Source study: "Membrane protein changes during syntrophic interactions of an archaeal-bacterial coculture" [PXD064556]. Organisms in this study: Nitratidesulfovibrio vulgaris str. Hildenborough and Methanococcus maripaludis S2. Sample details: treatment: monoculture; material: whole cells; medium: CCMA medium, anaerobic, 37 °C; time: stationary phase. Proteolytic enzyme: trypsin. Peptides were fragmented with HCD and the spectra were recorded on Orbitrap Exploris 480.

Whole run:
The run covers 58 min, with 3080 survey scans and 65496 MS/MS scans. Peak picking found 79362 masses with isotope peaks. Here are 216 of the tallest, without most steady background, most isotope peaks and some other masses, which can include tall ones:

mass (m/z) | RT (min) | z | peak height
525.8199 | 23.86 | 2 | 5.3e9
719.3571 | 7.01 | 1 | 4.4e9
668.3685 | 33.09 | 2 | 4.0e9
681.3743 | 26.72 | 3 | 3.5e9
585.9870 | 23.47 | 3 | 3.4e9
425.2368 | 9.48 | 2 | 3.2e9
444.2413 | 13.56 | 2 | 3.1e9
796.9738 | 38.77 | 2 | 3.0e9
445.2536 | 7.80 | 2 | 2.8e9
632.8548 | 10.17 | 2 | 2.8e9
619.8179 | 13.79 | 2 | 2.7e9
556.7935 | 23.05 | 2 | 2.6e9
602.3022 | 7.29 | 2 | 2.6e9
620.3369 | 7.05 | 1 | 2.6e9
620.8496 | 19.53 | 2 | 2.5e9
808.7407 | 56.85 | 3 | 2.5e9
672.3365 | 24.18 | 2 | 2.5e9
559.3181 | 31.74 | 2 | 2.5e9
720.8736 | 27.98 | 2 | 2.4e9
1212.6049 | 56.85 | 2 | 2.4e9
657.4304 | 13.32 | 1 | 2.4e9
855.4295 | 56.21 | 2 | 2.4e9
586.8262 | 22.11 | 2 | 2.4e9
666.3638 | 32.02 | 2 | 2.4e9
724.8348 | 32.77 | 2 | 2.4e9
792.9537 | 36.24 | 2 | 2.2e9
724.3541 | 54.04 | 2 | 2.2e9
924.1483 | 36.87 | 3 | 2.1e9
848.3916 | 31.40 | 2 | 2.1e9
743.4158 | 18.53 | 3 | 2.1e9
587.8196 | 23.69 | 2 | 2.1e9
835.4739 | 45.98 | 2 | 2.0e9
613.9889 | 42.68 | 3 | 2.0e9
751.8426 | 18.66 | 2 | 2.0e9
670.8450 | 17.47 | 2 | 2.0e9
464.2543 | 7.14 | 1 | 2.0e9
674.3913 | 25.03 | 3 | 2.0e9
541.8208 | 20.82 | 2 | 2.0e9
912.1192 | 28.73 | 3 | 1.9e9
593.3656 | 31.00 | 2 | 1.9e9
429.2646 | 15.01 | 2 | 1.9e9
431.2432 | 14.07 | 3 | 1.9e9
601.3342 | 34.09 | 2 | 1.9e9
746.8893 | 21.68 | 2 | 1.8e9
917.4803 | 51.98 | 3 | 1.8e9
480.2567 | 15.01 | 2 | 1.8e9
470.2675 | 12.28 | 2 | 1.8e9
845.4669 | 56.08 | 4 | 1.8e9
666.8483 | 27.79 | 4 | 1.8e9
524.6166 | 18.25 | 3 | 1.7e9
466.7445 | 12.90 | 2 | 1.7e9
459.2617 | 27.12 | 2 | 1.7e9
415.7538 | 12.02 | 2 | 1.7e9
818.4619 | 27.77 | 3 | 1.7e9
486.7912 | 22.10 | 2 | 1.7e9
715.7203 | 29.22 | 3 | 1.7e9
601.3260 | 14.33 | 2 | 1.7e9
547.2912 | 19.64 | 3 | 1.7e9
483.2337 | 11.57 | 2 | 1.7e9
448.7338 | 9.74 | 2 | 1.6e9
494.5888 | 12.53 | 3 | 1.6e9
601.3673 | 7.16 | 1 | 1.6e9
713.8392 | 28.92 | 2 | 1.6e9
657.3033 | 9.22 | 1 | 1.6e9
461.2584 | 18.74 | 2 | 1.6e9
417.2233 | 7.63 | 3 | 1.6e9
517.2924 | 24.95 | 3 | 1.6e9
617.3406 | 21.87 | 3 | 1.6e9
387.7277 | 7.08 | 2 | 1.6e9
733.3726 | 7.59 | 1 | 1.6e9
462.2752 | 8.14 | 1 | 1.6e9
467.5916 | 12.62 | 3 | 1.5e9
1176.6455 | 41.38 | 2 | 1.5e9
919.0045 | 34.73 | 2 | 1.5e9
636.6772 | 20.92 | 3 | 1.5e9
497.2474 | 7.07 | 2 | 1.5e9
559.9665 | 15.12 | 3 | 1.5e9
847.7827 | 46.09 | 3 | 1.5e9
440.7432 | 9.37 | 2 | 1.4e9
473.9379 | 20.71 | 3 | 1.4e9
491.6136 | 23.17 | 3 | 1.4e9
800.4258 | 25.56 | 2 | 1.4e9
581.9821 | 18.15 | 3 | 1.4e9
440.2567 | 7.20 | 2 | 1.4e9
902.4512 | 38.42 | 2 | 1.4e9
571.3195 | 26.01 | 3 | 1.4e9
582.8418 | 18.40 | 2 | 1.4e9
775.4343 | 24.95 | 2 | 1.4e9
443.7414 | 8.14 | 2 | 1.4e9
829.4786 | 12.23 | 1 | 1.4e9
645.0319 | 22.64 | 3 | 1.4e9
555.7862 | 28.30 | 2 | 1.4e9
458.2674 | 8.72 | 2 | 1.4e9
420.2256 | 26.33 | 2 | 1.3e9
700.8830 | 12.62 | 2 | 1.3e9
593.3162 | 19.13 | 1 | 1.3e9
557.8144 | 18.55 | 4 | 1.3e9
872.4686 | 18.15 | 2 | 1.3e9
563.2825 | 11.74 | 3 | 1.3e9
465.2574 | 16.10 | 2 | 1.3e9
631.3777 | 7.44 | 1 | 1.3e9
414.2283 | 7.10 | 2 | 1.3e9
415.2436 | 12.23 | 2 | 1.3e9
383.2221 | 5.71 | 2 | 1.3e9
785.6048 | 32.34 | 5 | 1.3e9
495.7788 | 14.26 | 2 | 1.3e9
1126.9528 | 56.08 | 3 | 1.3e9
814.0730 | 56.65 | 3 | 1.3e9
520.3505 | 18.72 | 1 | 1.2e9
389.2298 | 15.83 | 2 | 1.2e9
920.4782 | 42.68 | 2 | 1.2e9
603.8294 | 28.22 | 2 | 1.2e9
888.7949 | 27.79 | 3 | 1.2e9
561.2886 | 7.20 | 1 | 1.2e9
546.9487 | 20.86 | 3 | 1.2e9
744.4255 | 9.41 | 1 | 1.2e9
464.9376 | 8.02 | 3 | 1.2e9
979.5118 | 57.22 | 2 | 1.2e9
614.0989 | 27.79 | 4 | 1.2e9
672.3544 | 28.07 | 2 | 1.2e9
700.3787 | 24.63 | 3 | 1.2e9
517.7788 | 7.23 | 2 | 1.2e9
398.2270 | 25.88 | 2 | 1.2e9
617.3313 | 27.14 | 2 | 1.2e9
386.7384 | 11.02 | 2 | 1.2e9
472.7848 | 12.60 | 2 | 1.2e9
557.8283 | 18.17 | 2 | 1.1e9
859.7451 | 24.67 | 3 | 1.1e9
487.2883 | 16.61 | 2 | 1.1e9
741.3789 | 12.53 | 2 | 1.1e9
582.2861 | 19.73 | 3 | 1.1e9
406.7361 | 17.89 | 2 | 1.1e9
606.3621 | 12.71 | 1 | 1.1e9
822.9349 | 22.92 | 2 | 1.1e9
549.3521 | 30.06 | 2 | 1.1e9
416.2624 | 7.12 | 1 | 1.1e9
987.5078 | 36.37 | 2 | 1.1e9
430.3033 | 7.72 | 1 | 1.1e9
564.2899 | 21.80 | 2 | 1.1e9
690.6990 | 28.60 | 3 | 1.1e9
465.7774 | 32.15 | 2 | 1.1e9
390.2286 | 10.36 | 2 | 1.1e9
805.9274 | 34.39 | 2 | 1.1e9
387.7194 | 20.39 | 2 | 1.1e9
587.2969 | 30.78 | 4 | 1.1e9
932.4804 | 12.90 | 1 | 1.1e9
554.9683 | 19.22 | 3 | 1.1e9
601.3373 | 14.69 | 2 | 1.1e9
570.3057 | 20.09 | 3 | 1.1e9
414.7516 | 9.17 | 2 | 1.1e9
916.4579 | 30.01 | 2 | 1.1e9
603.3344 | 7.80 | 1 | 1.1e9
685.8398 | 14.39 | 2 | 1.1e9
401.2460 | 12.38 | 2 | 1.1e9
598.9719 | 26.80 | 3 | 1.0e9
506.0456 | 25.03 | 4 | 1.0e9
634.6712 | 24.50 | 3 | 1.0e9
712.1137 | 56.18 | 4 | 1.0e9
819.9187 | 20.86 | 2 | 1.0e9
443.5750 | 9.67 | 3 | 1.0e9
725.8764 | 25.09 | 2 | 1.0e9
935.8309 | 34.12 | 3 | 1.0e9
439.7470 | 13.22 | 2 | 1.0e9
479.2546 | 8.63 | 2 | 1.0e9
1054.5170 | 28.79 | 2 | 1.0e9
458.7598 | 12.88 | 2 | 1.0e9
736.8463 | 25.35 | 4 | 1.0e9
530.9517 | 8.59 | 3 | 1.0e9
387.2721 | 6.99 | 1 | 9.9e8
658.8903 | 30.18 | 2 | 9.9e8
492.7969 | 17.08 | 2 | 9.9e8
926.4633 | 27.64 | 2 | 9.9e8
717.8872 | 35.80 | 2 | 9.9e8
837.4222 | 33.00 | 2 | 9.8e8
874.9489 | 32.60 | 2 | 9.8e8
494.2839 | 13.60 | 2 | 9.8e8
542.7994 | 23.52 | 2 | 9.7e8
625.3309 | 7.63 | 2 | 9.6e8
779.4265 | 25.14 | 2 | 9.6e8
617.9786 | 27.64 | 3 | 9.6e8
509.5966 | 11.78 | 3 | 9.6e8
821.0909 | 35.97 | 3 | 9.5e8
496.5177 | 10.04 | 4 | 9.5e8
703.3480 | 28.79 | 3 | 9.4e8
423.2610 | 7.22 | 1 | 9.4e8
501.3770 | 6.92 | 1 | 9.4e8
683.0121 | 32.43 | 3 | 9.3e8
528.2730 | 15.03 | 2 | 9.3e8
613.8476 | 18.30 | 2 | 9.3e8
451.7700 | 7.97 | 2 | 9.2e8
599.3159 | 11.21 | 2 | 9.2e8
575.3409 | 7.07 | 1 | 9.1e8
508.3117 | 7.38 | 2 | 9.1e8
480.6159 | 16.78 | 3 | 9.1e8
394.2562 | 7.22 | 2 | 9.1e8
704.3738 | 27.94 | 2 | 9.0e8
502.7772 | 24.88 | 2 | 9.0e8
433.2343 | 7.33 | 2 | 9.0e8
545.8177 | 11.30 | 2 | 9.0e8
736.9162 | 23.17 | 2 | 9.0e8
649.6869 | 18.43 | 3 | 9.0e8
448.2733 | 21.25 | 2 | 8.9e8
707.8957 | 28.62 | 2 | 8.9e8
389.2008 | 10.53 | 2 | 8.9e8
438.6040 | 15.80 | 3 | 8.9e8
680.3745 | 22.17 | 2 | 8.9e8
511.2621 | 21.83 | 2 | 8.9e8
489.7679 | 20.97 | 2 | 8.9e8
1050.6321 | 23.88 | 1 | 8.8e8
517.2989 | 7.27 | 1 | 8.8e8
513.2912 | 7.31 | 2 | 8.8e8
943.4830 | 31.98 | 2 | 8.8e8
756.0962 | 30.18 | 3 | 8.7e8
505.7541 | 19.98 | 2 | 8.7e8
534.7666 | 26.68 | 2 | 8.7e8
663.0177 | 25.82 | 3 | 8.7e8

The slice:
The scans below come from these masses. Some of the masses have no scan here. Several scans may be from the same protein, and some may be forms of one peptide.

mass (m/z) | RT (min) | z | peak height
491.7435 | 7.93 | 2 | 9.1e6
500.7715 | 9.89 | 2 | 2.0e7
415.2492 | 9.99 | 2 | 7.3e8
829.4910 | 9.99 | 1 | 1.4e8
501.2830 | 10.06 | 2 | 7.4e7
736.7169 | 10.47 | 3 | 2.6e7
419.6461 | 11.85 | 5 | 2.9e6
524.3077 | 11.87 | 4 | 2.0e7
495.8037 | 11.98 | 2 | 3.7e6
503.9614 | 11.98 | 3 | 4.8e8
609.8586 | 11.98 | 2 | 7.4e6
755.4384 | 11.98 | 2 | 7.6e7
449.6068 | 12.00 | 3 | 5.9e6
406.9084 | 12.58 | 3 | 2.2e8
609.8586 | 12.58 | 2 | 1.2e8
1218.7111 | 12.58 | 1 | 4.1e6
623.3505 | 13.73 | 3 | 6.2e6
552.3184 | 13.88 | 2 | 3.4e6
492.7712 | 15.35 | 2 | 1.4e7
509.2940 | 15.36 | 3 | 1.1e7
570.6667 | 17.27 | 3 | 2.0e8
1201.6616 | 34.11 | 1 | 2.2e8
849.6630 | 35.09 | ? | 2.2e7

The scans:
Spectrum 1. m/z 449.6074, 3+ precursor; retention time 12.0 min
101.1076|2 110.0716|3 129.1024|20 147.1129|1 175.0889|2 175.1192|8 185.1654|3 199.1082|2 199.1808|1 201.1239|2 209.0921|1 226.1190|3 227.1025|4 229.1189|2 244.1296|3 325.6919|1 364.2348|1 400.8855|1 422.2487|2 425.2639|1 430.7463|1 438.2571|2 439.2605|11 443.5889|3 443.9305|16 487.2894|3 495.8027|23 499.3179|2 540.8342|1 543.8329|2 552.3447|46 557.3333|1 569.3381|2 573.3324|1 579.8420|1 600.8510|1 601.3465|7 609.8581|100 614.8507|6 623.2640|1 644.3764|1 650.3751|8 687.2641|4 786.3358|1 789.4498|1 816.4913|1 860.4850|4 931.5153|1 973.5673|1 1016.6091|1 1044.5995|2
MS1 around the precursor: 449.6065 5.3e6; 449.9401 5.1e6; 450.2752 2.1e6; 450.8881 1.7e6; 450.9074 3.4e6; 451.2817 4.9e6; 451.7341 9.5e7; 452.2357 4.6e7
Putative peptide: KDIIARPQHLR
Match probability: 99%
Competing matches: none in contention
From: Large ribosomal subunit protein eL21 (rpl21e, Q6M125)
Peak identities: y10 2+ (609.8581), y9 2+ (552.3447), y8 2+ (495.8027), prec-NH3 3+ (443.9305), y7 2+ (439.2605), y5 (650.3751), y1 (175.1192), y10-NH3 2+ (601.3465), b2-NH3 (227.1025), y7-NH3 (860.4850), y8-NH3 2+ (487.2894), b2-H2O (226.1190), imm H (110.0716), b2 (244.1296), internal-DI-CO (201.1239), y9-NH3 2+ (543.8329), a1 (101.1076), internal-DI (229.1189), y8-NH3 (973.5673), y7-NH3 2+ (430.7463), y6-NH3 (789.4498), y10-H2O 2+ (600.8510), y5 2+ (325.6919), y3 (425.2639)

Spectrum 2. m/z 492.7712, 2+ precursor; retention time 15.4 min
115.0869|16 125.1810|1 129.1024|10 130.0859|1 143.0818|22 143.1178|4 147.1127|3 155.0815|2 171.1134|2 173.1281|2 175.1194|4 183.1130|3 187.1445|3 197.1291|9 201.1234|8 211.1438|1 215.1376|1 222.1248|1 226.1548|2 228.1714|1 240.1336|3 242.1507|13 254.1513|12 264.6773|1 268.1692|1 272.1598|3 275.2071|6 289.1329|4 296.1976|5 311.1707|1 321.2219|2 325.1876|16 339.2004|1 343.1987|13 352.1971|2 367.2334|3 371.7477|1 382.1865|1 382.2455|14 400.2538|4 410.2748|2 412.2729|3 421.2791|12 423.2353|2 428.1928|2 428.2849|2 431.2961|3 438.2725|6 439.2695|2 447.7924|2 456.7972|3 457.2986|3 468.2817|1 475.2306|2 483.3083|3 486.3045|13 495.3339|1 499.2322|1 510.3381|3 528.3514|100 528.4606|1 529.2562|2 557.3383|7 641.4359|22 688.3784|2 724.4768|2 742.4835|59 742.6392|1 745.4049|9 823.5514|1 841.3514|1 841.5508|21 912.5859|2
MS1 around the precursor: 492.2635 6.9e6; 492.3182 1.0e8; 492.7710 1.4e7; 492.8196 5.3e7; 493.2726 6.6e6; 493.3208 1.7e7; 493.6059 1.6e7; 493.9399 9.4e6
Putative peptide: (-17.03)-QKGMAPLTR
Match probability: 90%
Competing matches: none in contention
From: Large ribosomal subunit protein eL21 (rpl21e, Q6M125)
Peak identities: y4 (486.3045), y7 (745.4049), y5 (557.3383), y1 (175.1194), b2 (240.1336), b4 (428.1928), y6 (688.3784), b5 (499.2322), b2-H2O (222.1248)
Likely interfering peptide: AAVTIPGVKK, charge 2, m/z 492.32; its peaks: b2 (143.0818), y1 (147.1127), b3 (242.1507), y2 (275.2071), b4 (343.1987), y4 (431.2961), y5 (528.3514), y6 (641.4359), y7 (742.4835), y8 (841.5508), y9 (912.5859)

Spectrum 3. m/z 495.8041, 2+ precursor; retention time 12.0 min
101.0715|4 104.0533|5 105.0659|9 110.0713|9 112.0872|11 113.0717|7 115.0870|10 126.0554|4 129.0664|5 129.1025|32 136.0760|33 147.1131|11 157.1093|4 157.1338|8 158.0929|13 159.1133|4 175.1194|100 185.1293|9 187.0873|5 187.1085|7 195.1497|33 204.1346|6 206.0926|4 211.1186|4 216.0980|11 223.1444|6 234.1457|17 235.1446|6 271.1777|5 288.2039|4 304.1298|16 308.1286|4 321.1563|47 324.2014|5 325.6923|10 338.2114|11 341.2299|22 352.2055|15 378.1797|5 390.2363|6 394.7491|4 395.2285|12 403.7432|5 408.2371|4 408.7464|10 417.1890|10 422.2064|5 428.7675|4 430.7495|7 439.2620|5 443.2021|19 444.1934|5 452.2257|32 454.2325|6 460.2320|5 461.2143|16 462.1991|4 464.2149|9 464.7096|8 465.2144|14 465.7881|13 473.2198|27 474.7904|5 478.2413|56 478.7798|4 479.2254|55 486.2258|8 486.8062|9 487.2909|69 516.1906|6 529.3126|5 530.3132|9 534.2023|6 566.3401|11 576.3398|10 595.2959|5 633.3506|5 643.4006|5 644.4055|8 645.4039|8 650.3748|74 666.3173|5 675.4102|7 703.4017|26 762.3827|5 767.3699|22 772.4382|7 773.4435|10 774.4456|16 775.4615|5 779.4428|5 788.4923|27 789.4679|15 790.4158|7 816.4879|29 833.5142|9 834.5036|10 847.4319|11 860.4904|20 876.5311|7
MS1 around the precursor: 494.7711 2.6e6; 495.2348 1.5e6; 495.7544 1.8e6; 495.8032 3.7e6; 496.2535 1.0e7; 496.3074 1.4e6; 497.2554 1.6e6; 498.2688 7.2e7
Relative to scan 1, the neutral mass is about 356.21 Da lighter. The two peak together, so the shorter may have broken off the longer in the ion source. Recurring here: that scan's y1, y5, y5 2+ and y7 2+.
Putative peptide: IARPQHLR
Match probability: 99%
Competing matches: none in contention
From: Large ribosomal subunit protein eL21 (rpl21e, Q6M125)
Peak identities: y1 (175.1194), y5 (650.3748), prec-NH3 2+ (487.2909), b7 (816.4879), a7 (788.4923), b6 (703.4017), b3 (341.2299), y7-NH3 (860.4904), b6 2+ (352.2055), y1-NH3 (158.0929), y6-NH3 2+ (395.2285), imm R-NH3 (112.0872), b5 (566.3401), y5 2+ (325.6923), b7 2+ (408.7464), imm H (110.0713), b2 (185.1293), a2 (157.1338), y7-NH3 2+ (430.7495), a6 (675.4102), y7 2+ (439.2620), y2-NH3 (271.1777), y6 2+ (403.7432), y5-NH3 (633.3506), b3-NH3 (324.2014), y1-H2O (157.1093), imm Q (101.0715), y2 (288.2039), y3-NH3 (408.2371)

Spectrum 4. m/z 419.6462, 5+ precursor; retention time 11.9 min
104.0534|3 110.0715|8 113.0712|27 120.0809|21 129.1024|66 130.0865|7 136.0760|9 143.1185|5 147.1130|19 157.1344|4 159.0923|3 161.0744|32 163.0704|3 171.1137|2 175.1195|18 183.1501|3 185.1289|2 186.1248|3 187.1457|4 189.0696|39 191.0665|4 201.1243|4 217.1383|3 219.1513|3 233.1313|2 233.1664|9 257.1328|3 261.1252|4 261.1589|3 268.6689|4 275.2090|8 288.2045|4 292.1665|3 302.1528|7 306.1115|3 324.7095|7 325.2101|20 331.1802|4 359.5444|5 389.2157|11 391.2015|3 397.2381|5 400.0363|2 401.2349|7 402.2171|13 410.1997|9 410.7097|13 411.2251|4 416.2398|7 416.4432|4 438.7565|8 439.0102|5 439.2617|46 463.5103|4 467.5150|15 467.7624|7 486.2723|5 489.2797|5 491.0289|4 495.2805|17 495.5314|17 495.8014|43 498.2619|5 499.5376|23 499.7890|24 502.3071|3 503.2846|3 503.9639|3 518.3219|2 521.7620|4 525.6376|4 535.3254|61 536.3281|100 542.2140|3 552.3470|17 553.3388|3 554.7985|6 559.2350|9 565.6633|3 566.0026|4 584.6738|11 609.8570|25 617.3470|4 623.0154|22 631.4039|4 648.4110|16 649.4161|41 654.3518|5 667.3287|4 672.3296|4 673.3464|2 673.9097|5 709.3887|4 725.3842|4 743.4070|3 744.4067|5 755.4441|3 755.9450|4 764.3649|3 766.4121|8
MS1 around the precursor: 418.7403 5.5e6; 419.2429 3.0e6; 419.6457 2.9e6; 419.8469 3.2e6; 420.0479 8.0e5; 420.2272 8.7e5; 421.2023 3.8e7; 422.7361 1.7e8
Relative to scan 1, this peptide measures about 747.39 Da heavier. Recurring here: scan 1's y1, y7 2+, y8 2+, y9 2+ and y10 2+.
Putative peptide: VKDGGKYKDIIARPQHLR
Match probability: 99%
Competing matches: none in contention
From: Large ribosomal subunit protein eL21 (rpl21e, Q6M125)
Peak identities: y7 2+ (439.2617), y8 2+ (495.8014), y10 2+ (609.8570), y16 3+ (623.0154), y1 (175.1195), y9 2+ (552.3470), y15 3+ (584.6738), imm Y (136.0760), b8 2+ (438.7565), imm H (110.0715), prec-NH3 5+ (416.2398), y11 2+ (673.9097), y14 3+ isotope (566.0026), prec-NH3 5+ isotope (416.4432), y2 (288.2045), b9 3+ (331.1802), y12 2+ isotope (755.9450), y12 3+ (503.9639), y12 2+ (755.4441), y14 3+ (565.6633)

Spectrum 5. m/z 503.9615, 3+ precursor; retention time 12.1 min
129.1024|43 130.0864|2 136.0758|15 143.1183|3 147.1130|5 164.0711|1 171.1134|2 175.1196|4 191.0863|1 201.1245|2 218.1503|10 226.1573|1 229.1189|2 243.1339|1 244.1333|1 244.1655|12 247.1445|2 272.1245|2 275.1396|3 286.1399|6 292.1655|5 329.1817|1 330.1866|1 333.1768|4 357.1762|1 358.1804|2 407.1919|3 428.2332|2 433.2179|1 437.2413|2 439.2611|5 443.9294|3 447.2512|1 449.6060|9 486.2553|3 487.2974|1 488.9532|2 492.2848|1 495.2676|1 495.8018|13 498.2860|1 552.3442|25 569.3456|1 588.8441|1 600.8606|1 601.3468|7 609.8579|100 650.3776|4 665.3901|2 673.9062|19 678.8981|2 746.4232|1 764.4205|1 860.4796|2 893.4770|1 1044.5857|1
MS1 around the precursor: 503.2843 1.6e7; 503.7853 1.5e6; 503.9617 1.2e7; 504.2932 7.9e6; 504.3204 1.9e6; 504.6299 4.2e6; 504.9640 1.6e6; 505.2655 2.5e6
Against scan 1, this peptide measures about 163.06 Da heavier. The two peak together, so the shorter may have broken off the longer in the ion source. The peaks in common include scan 1's y1, y5, y7 2+, y8 2+, y9 2+ and y10 2+. Moved by the same mass: that scan's b2 to 407.1919 (b3 here).
Putative peptide: YKDIIARPQHLR
Match probability: 99%
Competing matches: none in contention
From: Large ribosomal subunit protein eL21 (rpl21e, Q6M125)
Peak identities: y10 2+ (609.8579), y9 2+ (552.3442), y11 2+ (673.9062), imm Y (136.0758), y8 2+ (495.8018), y11 3+ (449.6060), y10-NH3 2+ (601.3468), y7 2+ (439.2611), b2 (292.1655), y1 (175.1196), y5 (650.3776), b3 (407.1919), b2-NH3 (275.1396), internal-DI-CO (201.1245), y7-NH3 (860.4796), internal-DI (229.1189), y11-NH3 2+ (665.3901), y10-H2O 2+ (600.8606), prec-NH3 3+ (498.2860)

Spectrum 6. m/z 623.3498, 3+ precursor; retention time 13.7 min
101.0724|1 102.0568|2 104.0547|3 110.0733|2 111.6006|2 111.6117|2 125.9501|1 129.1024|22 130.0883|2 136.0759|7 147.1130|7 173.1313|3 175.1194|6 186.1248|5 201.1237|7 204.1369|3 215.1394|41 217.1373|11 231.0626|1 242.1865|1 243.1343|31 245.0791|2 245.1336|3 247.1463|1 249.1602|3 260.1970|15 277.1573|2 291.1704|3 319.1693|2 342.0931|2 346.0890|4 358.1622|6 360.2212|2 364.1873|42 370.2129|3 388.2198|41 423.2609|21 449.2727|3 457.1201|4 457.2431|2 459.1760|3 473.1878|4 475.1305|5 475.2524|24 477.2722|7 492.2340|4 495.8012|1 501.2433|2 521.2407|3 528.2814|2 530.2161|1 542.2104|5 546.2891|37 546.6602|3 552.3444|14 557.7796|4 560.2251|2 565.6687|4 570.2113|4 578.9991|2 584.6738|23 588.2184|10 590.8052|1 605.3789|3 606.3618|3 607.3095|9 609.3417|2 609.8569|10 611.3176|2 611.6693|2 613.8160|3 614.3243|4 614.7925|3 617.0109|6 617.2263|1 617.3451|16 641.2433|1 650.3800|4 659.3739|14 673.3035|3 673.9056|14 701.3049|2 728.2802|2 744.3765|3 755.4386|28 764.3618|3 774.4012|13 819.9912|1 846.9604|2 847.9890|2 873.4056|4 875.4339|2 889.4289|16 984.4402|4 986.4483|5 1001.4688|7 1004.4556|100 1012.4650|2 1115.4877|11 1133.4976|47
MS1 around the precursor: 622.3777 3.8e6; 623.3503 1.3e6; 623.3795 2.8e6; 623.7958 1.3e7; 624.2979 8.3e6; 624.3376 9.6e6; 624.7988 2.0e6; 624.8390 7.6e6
Putative peptide: DGGKYKDIIARPQHLR selected as M+1
Match probability: 90%
Competing matches: none in contention
From: Large ribosomal subunit protein eL21 (rpl21e, Q6M125)
Peak identities: y12 2+ (755.4386), y15 3+ (584.6738), prec-NH3 3+ (617.3451), y11 2+ (673.9056), y9 2+ (552.3444), y10 2+ (609.8569), imm Y (136.0759), y1 (175.1194), prec-H2O 3+ (617.0109), y14 3+ (565.6687), y5 (650.3800), y13 3+ (546.6602), b7 (764.3618), b5 (521.2407), imm H (110.0733), y14 2+ (847.9890), b11 2+ (609.3417), b15 2+ (846.9604), imm Q (101.0724), y8 2+ (495.8012)

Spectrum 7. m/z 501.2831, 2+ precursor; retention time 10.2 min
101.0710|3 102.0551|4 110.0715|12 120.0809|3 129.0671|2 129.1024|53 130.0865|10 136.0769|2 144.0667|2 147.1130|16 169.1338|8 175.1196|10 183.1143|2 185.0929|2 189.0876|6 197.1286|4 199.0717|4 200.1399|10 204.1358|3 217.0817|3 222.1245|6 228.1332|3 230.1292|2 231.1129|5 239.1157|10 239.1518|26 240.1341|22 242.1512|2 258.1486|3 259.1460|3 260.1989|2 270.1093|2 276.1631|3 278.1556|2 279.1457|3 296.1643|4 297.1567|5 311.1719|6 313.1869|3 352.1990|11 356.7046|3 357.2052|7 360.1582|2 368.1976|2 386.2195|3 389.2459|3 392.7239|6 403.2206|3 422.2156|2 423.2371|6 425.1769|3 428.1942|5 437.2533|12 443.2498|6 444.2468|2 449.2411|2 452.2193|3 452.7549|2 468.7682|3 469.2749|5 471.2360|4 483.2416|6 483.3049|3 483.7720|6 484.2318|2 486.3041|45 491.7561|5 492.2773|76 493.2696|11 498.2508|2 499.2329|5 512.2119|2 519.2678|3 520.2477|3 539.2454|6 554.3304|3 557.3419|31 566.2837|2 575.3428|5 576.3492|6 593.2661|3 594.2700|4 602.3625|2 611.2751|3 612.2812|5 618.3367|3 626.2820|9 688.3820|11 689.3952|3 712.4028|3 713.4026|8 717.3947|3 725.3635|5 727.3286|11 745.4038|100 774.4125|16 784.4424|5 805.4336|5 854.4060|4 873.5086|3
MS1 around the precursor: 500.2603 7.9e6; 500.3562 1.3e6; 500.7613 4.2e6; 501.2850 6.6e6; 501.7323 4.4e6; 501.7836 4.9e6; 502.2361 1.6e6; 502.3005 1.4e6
Relative to scan 2, this peptide measures about 17.02 Da heavier. Recurring here: scan 2's y1, y4, y5, y6 and y7.
Putative peptide: QKGMAPLTR
Match probability: 99%
Competing matches: none in contention
From: Large ribosomal subunit protein eL21 (rpl21e, Q6M125)
Peak identities: y7 (745.4038), prec-H2O 2+ (492.2773), y4 (486.3041), y5 (557.3419), b2-H2O (239.1518), b2-NH3 (240.1341), y8 2+ (437.2533), y6 (688.3820), y1 (175.1196), y4-NH3 (469.2749), b5-NH3 (499.2329), b4-NH3 (428.1942), b3-NH3 (297.1567), a1 (101.0710), b5-H2O (498.2508)

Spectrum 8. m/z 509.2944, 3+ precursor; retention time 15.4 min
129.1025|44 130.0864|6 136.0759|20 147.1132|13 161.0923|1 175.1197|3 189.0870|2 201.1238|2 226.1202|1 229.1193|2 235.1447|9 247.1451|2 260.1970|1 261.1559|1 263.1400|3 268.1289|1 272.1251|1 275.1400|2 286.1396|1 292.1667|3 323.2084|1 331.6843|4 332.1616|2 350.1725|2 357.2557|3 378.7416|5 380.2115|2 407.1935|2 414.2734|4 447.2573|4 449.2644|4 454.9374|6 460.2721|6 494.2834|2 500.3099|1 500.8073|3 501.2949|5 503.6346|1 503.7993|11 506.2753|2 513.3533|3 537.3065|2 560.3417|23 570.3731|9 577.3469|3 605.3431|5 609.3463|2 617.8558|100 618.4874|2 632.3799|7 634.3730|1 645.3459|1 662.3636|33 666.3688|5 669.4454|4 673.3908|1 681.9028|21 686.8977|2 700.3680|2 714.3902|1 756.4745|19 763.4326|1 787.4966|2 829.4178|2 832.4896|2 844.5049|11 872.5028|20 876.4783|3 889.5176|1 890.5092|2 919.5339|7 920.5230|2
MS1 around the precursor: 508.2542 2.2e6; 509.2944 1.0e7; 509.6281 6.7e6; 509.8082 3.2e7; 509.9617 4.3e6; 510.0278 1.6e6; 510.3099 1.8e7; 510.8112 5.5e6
Compared with scan 5, the neutral mass is about 16.00 Da heavier. Shared peaks include scan 5's b2, b3 and y1. Shifted by that mass, divided by the ion's charge: scan 5's y5 to 666.3688, y7 2+ to 447.2573, y8 2+ to 503.7993, y9 2+ to 560.3417, y10 2+ to 617.8558.
Putative peptide: YKDIIARPQH(+15.99)LR
Match probability: 60%
Competing matches: YKDIIARP(+15.99)QHLR [15%]; another sequence or form [25%]
Positional isomers that this scan does not fully resolve.
From: Large ribosomal subunit protein eL21 (rpl21e, Q6M125), if the peptide is right
Peak identities for the leading candidate: y10 2+ (617.8558), y9 2+ (560.3417), y11 2+ (681.9028), imm Y (136.0759), y8 2+ (503.7993), y11 3+ (454.9374), y5 (666.3688), y7 2+ (447.2573), y7-NH3 (876.4783), b2 (292.1667), y1 (175.1197), b3 (407.1935), internal-DI-CO (201.1238), y10-NH3 2+ (609.3463), internal-DI (229.1193), b2-NH3 (275.1400), prec 2+ (763.4326), y11-NH3 2+ (673.3908), internal-PQ (226.1202)

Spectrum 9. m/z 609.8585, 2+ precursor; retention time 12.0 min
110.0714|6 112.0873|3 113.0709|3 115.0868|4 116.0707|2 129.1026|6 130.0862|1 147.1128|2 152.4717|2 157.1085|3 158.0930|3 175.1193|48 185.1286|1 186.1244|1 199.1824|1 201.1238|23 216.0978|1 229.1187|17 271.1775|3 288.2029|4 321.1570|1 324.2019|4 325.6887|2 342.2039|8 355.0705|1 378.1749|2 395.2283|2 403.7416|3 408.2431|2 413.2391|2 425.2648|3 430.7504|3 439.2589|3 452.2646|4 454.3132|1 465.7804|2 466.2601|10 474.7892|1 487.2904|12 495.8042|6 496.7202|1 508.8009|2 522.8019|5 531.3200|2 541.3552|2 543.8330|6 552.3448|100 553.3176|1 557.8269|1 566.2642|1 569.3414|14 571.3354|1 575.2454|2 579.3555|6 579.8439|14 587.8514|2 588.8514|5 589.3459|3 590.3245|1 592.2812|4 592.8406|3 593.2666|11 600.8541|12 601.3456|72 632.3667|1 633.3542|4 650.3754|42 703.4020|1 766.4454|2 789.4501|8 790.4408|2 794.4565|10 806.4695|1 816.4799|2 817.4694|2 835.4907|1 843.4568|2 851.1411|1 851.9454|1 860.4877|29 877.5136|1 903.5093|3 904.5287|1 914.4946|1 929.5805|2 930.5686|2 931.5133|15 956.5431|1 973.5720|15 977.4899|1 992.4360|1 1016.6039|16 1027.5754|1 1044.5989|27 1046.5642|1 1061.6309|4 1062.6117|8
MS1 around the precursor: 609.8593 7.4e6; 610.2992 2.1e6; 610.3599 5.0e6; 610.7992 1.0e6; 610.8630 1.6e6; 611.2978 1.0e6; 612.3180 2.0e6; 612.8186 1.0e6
Relative to scan 1, this peptide measures about 128.10 Da lighter. Recurring here: scan 1's y1, y3, y5, y5 2+, y7 2+, y8 2+ and y9 2+.
Putative peptide: DIIARPQHLR
Match probability: 99%
Competing matches: none in contention
From: Large ribosomal subunit protein eL21 (rpl21e, Q6M125)
Peak identities: y9 2+ (552.3448), prec-NH3 2+ (601.3456), y1 (175.1193), y5 (650.3754), y7-NH3 (860.4877), b9 (1044.5989), a2 (201.1238), b2 (229.1187), a9 (1016.6039), b8 (931.5133), y8-NH3 (973.5720), b5 (569.3414), prec-H2O 2+ (600.8541), y8-NH3 2+ (487.2904), b8 2+ (466.2601), b7 (794.4565), y6-NH3 (789.4501), b3 (342.2039), imm H (110.0714), y8 2+ (495.8042), y9-NH3 2+ (543.8330), b9 2+ (522.8019), y2 (288.2029), y5-NH3 (633.3542), y2-NH3 (271.1775), y1-NH3 (158.0930), y7 2+ (439.2589), y3 (425.2648), y7-NH3 2+ (430.7504), imm R-NH3 (112.0873), y6 2+ (403.7416), y1-H2O (157.1085), b4 (413.2391), b4-H2O (395.2283), y5 2+ (325.6887), internal-IA (185.1286), y7 (877.5136), y4 (553.3176), b8-NH3 (914.4946), y6 (806.4695), b9-NH3 (1027.5754), internal-IIAR (454.3132)

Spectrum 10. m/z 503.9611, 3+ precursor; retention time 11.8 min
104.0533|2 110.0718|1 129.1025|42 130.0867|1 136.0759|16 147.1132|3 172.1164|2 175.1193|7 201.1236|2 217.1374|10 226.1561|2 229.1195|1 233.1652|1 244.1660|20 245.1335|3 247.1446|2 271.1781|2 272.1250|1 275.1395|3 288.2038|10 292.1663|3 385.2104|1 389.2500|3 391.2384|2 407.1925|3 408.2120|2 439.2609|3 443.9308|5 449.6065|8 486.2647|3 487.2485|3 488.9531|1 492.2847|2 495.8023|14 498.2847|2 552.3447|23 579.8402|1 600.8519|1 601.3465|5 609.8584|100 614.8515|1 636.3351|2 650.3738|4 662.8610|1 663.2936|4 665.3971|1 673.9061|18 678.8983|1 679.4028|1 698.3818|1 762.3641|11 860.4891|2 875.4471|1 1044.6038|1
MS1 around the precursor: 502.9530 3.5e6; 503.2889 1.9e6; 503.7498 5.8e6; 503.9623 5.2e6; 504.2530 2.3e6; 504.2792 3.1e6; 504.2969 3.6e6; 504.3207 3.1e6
Same precursor as scan 5 and at about the same time. Recurring here: scan 5's y1, y5, y7 2+, y8 2+, y9 2+, y10 2+, y11 2+ and y11 3+.
Putative peptide: YKDIIARPQHLR
Match probability: 99%
Competing matches: none in contention
From: Large ribosomal subunit protein eL21 (rpl21e, Q6M125)
Peak identities: y10 2+ (609.8584), y9 2+ (552.3447), y11 2+ (673.9061), imm Y (136.0759), y8 2+ (495.8023), y2 (288.2038), y11 3+ (449.6065), y1 (175.1193), y10-NH3 2+ (601.3465), y5 (650.3738), b2 (292.1663), y7 2+ (439.2609), b3 (407.1925), b2-NH3 (275.1395), y2-NH3 (271.1781), internal-DI-CO (201.1236), prec-NH3 3+ (498.2847), y10-H2O 2+ (600.8519), imm H (110.0718), y11-NH3 2+ (665.3971), internal-DI (229.1195)

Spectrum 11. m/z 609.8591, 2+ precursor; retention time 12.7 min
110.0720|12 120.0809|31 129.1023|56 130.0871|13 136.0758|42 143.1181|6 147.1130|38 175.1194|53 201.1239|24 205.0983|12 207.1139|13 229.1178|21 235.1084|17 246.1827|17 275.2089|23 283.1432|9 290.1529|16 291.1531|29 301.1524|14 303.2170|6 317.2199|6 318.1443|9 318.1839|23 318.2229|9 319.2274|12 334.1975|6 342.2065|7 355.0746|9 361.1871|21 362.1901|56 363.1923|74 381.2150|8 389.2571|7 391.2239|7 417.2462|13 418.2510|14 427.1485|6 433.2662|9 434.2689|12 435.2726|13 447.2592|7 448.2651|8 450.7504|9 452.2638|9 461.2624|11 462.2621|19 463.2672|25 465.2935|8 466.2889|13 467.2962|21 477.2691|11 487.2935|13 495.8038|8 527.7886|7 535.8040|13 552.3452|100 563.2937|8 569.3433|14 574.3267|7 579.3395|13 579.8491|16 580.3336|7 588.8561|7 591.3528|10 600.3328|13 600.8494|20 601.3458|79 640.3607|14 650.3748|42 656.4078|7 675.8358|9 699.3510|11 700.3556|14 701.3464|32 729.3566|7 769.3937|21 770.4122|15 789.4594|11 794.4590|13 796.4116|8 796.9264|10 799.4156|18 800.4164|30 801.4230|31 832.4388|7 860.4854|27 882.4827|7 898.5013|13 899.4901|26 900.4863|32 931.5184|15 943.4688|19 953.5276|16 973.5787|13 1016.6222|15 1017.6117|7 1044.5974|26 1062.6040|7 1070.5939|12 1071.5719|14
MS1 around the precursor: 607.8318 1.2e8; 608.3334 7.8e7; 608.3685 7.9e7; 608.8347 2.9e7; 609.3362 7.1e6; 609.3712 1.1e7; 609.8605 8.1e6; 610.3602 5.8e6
Same precursor as scan 9. The peaks in common include scan 9's b5, b7, b8, b9, y1, y5, y8 2+ and y9 2+.
Putative peptide: DIIARPQHLR
Match probability: 99%
Competing matches: none in contention
From: Large ribosomal subunit protein eL21 (rpl21e, Q6M125)
Peak identities: y9 2+ (552.3452), prec-NH3 2+ (601.3458), y1 (175.1194), y5 (650.3748), y7-NH3 (860.4854), b9 (1044.5974), a2 (201.1239), b2 (229.1178), prec-H2O 2+ (600.8494), b8 (931.5184), b5 (569.3433), y8-NH3 (973.5787), y8-NH3 2+ (487.2935), b7 (794.4590), imm H (110.0720), y6-NH3 (789.4594), y8 2+ (495.8038), b3 (342.2065)

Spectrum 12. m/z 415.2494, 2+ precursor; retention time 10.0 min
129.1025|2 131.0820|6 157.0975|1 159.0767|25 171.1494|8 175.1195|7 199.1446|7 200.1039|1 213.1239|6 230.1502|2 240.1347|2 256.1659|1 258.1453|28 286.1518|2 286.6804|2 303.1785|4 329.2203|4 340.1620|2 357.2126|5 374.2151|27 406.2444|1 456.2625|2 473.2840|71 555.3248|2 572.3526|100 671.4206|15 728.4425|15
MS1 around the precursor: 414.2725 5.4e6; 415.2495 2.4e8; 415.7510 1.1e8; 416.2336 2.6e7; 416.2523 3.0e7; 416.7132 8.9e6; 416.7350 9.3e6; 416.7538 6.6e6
Putative peptide: TGVVVAQR
Match probability: 99%
Competing matches: none in contention
From: Large ribosomal subunit protein eL21 (rpl21e, Q6M125)
Peak identities: y5 (572.3526), y4 (473.2840), b3 (258.1453), y3 (374.2151), b2 (159.0767), y7 (728.4425), y6 (671.4206), internal-VV-CO (171.1494), internal-VV (199.1446), y1 (175.1195), a2 (131.0820), b4 (357.2126), a4 (329.2203), y2 (303.1785), b3-H2O (240.1347), internal-GV-CO (129.1025), y4-NH3 (456.2625), y2-NH3 (286.1518), a3 (230.1502), y5-NH3 (555.3248), y5 2+ (286.6804), internal-GVV (256.1659), internal-GV (157.0975), internal-AQ (200.1039), prec-H2O 2+ (406.2444)

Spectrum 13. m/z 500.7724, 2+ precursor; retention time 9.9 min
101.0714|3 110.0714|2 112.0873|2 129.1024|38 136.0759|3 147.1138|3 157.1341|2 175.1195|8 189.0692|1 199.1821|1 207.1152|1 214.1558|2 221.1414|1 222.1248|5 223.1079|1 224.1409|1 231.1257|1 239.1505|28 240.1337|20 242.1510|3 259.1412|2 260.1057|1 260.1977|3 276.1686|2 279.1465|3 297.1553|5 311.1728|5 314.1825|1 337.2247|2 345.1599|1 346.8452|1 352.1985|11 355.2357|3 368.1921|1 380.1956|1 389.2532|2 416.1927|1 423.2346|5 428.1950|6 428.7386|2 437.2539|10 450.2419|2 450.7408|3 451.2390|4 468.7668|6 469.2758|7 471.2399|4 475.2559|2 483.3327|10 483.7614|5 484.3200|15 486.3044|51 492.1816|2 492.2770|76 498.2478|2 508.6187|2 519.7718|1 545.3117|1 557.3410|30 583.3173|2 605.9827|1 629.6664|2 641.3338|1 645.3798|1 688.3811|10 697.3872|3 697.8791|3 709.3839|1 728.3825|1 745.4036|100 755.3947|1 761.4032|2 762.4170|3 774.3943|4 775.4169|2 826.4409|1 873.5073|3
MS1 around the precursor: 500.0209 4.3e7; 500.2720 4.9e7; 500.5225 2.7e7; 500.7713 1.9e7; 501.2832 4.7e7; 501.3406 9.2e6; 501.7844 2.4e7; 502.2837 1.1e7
Compared with scan 2, the neutral mass is about 16.00 Da heavier. Shared peaks include scan 2's b2, y1, y4 and y5. Moved by the same mass: that scan's y7 to 761.4032.
Putative peptide: (-17.03)-QKGM(+15.99)APLTR
Match probability: 90%
Competing matches: none in contention
From: Large ribosomal subunit protein eL21 (rpl21e, Q6M125)
Peak identities: y4 (486.3044), y5 (557.3410), b2 (240.1337), y1 (175.1195), y4-NH3 (469.2758), prec-CH4SO 2+ (468.7668), b2-H2O (222.1248), b3 (297.1553), b3-H2O (279.1465), b8-CH4SO (762.4170), imm Q (101.0714), y7 (761.4032), y3 (389.2532), imm R-NH3 (112.0873), y2 (276.1686), y2-NH3 (259.1412), b2-NH3 (223.1079), b4-CH4SO (380.1956)

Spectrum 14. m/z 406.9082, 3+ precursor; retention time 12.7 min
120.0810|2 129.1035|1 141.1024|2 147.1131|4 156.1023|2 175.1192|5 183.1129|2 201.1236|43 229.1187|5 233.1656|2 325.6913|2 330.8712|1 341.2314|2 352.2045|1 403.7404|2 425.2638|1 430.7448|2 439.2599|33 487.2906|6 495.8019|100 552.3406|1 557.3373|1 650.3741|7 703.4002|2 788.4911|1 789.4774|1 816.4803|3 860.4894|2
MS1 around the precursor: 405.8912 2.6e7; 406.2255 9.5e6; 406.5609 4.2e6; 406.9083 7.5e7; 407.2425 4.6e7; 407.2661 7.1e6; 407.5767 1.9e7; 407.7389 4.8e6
Same neutral mass as scan 9, at another charge. The peaks in common include that scan's y1, y3, y5, y5 2+, y6 2+, y7 2+, y8 2+ and y9 2+.
Putative peptide: DIIARPQHLR
Match probability: 99%
Competing matches: none in contention
From: Large ribosomal subunit protein eL21 (rpl21e, Q6M125)
Peak identities: y8 2+ (495.8019), a2 (201.1236), y7 2+ (439.2599), y5 (650.3741), y8-NH3 2+ (487.2906), b2 (229.1187), y1 (175.1192), y7-NH3 2+ (430.7448), y6 2+ (403.7404), internal-IAR (341.2314), y7-NH3 (860.4894), y5 2+ (325.6913), y3 (425.2638), y8 3+ (330.8712), y9 2+ (552.3406)

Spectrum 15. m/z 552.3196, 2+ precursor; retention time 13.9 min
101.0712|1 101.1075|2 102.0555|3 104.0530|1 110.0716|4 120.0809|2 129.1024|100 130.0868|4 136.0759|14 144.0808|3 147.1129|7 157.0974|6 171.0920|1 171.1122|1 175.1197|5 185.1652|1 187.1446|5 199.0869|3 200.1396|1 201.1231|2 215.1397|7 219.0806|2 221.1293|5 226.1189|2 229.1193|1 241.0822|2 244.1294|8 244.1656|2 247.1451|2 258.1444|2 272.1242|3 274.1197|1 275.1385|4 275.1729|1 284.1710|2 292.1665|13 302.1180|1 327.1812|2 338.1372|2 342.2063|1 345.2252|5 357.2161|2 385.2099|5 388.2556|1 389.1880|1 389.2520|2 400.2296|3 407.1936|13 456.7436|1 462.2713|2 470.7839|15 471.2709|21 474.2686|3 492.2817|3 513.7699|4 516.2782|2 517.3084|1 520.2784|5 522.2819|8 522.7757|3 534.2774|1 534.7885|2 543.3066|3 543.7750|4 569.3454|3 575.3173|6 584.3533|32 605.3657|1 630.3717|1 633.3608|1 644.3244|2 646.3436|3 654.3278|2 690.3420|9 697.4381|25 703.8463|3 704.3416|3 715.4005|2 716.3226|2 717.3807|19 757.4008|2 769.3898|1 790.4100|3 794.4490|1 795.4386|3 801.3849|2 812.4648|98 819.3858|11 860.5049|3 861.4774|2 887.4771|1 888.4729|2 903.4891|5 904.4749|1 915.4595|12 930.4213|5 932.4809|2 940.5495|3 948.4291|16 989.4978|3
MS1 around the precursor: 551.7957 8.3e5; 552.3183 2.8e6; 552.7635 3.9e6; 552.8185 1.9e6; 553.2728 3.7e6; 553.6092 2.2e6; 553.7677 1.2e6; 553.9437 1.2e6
Compared with scan 10, this peptide measures about 406.24 Da lighter. The peaks in common include that scan's b2 and b3. Shifted by that mass, divided by the ion's charge: that scan's y5 to 244.1294 (y2 here), y11 2+ to 470.7839 (y8 2+ here).
Putative peptide: YKDIIARPQ
Match probability: 99%
Competing matches: none in contention
From: Large ribosomal subunit protein eL21 (rpl21e, Q6M125)
Peak identities: y7 (812.4648), y5 (584.3533), y6 (697.4381), y4 (471.2709), y8 2+ (470.7839), imm Y (136.0759), b2 (292.1665), b3 (407.1936), y2 (244.1294), b4 (520.2784), b2-NH3 (275.1385), b7 (860.5049), prec-H2O 2+ (543.3066), a4 (492.2817), y7-NH3 (795.4386), y3 (400.2296), imm K (101.1075), y8-NH3 2+ (462.2713), internal-KDI (357.2161), y2-H2O (226.1189), internal-DI-CO (201.1231), internal-DI (229.1193), imm Q (101.0712), y7-H2O (794.4490), b5 (633.3608), a5 (605.3657), internal-DII (342.2063)

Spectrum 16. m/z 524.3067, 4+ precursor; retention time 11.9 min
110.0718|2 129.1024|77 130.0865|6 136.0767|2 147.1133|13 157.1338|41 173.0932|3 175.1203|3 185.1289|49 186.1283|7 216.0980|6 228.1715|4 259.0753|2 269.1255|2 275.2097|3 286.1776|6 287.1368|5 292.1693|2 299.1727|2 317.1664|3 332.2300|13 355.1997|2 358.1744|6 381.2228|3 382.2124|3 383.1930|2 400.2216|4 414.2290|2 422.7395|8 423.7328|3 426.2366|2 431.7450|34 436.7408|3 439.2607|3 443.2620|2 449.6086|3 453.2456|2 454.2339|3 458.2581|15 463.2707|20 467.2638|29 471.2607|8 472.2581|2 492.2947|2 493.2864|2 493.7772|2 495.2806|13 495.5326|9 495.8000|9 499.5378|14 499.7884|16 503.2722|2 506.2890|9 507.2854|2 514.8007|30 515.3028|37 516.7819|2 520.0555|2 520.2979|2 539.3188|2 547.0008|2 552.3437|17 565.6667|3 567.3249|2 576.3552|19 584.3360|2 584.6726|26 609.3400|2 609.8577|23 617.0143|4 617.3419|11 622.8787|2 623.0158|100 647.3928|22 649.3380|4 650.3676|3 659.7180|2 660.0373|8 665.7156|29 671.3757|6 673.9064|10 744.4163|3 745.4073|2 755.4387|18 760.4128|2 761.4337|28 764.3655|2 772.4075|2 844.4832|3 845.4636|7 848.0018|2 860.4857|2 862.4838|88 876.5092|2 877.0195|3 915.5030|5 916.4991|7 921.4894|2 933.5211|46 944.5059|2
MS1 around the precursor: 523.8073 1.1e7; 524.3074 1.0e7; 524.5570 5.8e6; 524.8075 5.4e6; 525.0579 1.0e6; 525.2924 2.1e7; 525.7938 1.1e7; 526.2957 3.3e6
Same neutral mass as scan 4, in a different charge state and at about the same time. Shared peaks include that scan's y8 2+, y9 2+, y10 2+, y11 2+, y12 2+, y14 3+, y15 3+ and y16 3+.
Putative peptide: VKDGGKYKDIIARPQHLR
Match probability: 99%
Competing matches: none in contention
From: Large ribosomal subunit protein eL21 (rpl21e, Q6M125)
Peak identities: y16 3+ (623.0158), y17 3+ (665.7156), y15 3+ (584.6726), y10 2+ (609.8577), y12 2+ (755.4387), y9 2+ (552.3437), y17 4+ isotope (499.7884), y17 4+ (499.5378), y11 2+ (673.9064), y8 2+ (495.8000), internal-KDGG (358.1744), b4 (400.2216), b2 (228.1715), y5 (650.3676), b4-H2O (382.2124), y1 (175.1203), y11 3+ (449.6086), y14 3+ (565.6667), y7 2+ (439.2607), prec-NH3 4+ (520.0555), imm Y (136.0767), b8 (876.5092), b11 2+ (609.3400), y7-NH3 (860.4857), imm H (110.0718), b4-NH3 (383.1930), b6-H2O (567.3249), y14 2+ (848.0018)

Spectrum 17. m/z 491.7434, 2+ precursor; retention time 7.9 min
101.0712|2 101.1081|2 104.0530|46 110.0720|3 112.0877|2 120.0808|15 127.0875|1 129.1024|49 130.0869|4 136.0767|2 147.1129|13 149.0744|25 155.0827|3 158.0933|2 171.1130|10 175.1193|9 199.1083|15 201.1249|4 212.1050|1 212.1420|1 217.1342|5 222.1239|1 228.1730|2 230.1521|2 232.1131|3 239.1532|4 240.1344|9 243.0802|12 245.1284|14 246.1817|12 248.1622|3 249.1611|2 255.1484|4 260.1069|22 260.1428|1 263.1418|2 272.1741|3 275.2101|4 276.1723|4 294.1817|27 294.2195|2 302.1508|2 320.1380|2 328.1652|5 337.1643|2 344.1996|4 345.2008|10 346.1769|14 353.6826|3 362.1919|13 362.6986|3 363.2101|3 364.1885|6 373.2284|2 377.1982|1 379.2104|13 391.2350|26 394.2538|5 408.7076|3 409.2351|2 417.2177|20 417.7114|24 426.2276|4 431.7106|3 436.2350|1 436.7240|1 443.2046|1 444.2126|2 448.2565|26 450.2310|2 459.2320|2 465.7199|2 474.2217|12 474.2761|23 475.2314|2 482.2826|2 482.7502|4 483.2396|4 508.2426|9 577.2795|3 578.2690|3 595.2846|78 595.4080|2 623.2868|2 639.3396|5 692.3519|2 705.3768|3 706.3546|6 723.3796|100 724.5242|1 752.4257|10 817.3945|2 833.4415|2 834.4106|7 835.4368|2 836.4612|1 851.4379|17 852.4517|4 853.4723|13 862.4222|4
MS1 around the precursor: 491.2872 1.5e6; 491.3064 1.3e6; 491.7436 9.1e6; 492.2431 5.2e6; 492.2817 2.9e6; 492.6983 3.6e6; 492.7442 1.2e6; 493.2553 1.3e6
Putative peptide: MQKSEGFR
Match probability: 99%
Competing matches: none in contention
From: Large ribosomal subunit protein eL21 (rpl21e, Q6M125)
Peak identities: y6 (723.3796), y5 (595.2846), imm M (104.0530), y7-NH3 2+ (417.7114), b2 (260.1069), y7-H2O 2+ (417.2177), y7 (851.4379), imm F (120.0808), y3 (379.2104), y6 2+ (362.1919), b2-NH3 (243.0802), y1 (175.1193), y7-NH3 (834.4106), y6-NH3 (706.3546), y7 2+ (426.2276), y5-H2O (577.2795), y6-NH3 2+ (353.6826), y6-H2O (705.3768), a2 (232.1131), b4 (475.2314), imm R-NH3 (112.0877), imm Q (101.0712), y1-NH3 (158.0933), imm K (101.1081)

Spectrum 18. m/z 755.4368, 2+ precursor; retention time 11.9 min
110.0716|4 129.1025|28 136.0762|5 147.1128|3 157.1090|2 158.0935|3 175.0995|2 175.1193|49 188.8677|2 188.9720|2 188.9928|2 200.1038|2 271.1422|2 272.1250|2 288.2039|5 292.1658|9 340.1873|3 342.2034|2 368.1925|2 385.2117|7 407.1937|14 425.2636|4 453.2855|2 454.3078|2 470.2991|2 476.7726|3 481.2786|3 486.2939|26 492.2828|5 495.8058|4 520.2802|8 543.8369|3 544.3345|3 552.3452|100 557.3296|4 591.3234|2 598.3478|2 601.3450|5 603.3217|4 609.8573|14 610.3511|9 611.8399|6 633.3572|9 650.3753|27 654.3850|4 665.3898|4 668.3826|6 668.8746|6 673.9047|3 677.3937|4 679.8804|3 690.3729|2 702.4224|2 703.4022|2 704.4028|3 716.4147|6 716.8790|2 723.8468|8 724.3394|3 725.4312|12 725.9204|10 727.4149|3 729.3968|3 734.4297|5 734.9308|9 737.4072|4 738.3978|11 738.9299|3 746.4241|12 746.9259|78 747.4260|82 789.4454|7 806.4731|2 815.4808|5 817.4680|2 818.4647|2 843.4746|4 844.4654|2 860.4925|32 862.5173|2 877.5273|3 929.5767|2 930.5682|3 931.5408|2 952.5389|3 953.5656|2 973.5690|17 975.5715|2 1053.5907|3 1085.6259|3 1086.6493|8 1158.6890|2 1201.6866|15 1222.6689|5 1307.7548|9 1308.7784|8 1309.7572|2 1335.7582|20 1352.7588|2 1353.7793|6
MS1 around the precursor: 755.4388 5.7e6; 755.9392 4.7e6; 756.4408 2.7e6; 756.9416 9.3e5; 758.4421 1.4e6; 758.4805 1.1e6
The same neutral mass as scan 10, at another charge and at about the same time. Shared peaks include that scan's b3, y1, y2, y5, y8 2+, y9 2+, y10 2+ and y11 2+.
Putative peptide: YKDIIARPQHLR
Match probability: 99%
Competing matches: none in contention
From: Large ribosomal subunit protein eL21 (rpl21e, Q6M125)
Peak identities: y9 2+ (552.3452), prec-NH3 2+ isotope (747.4260), prec-NH3 2+ (746.9259), y1 (175.1193), b7 (860.4925), y5 (650.3753), b11 (1335.7582), y8-NH3 (973.5690), y10-NH3 (1201.6866), y10 2+ (609.8573), b3 (407.1937), prec-H2O 2+ (746.4241), b5 (633.3572), a11 (1307.7548), b2 (292.1658), y9-NH3 (1086.6493), b4 (520.2802), y6-NH3 (789.4454), b10 2+ (611.8399), b11 2+ (668.3826), imm Y (136.0762), y2 (288.2039), y10-NH3 2+ (601.3450), a4 (492.2828), b10 (1222.6689), y11-NH3 2+ (665.3898), y8 2+ (495.8058), y3 (425.2636), imm H (110.0716), b10-NH3 2+ (603.3217), b7-NH3 (843.4746), y9-NH3 2+ isotope (544.3345), y11 2+ (673.9047), y9-NH3 2+ (543.8369), y1-NH3 (158.0935), y7 (877.5273), b9 (1085.6259), b6 (704.4028), y6 (806.4731), internal-DII (342.2034), y1-H2O (157.1090), internal-KDII (470.2991)

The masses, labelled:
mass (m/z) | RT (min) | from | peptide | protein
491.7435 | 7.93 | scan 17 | MQKSEGFR | rpl21e
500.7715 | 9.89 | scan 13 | (-17.03)-QKGM(+15.99)APLTR | rpl21e
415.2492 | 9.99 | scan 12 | TGVVVAQR | rpl21e
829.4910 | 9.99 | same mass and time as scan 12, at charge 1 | TGVVVAQR | rpl21e
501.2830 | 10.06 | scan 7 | QKGMAPLTR | rpl21e
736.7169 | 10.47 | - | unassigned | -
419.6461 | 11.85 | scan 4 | VKDGGKYKDIIARPQHLR | rpl21e
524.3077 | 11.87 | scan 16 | VKDGGKYKDIIARPQHLR | rpl21e
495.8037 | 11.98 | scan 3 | IARPQHLR | rpl21e
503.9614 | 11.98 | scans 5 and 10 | YKDIIARPQHLR | rpl21e
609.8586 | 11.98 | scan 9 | DIIARPQHLR | rpl21e
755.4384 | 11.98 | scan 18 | YKDIIARPQHLR | rpl21e
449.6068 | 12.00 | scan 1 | KDIIARPQHLR | rpl21e
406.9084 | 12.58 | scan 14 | DIIARPQHLR | rpl21e
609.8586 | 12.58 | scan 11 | DIIARPQHLR | rpl21e
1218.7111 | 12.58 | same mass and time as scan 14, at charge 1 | DIIARPQHLR | rpl21e
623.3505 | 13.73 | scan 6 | DGGKYKDIIARPQHLR selected as M+1 | rpl21e
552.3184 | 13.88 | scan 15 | YKDIIARPQ | rpl21e
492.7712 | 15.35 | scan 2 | (-17.03)-QKGMAPLTR | rpl21e
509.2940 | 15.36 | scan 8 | YKDIIARPQH(+15.99)LR (uncertain) | rpl21e, if the peptide is right
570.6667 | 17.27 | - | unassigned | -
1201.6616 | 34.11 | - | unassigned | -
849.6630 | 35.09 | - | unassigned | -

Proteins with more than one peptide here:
- Scans 1, 2, 3, 4, 5, 6, 7, 9, 10, 11, 12, 13, 14, 15, 16, 17 and 18: 10 peptides of Large ribosomal subunit protein eL21 (rpl21e, Q6M125). These scans cover residues 1-8, 21-29, 61-68 and 76-93 of its 97 residues. Scan 8 may belong here too.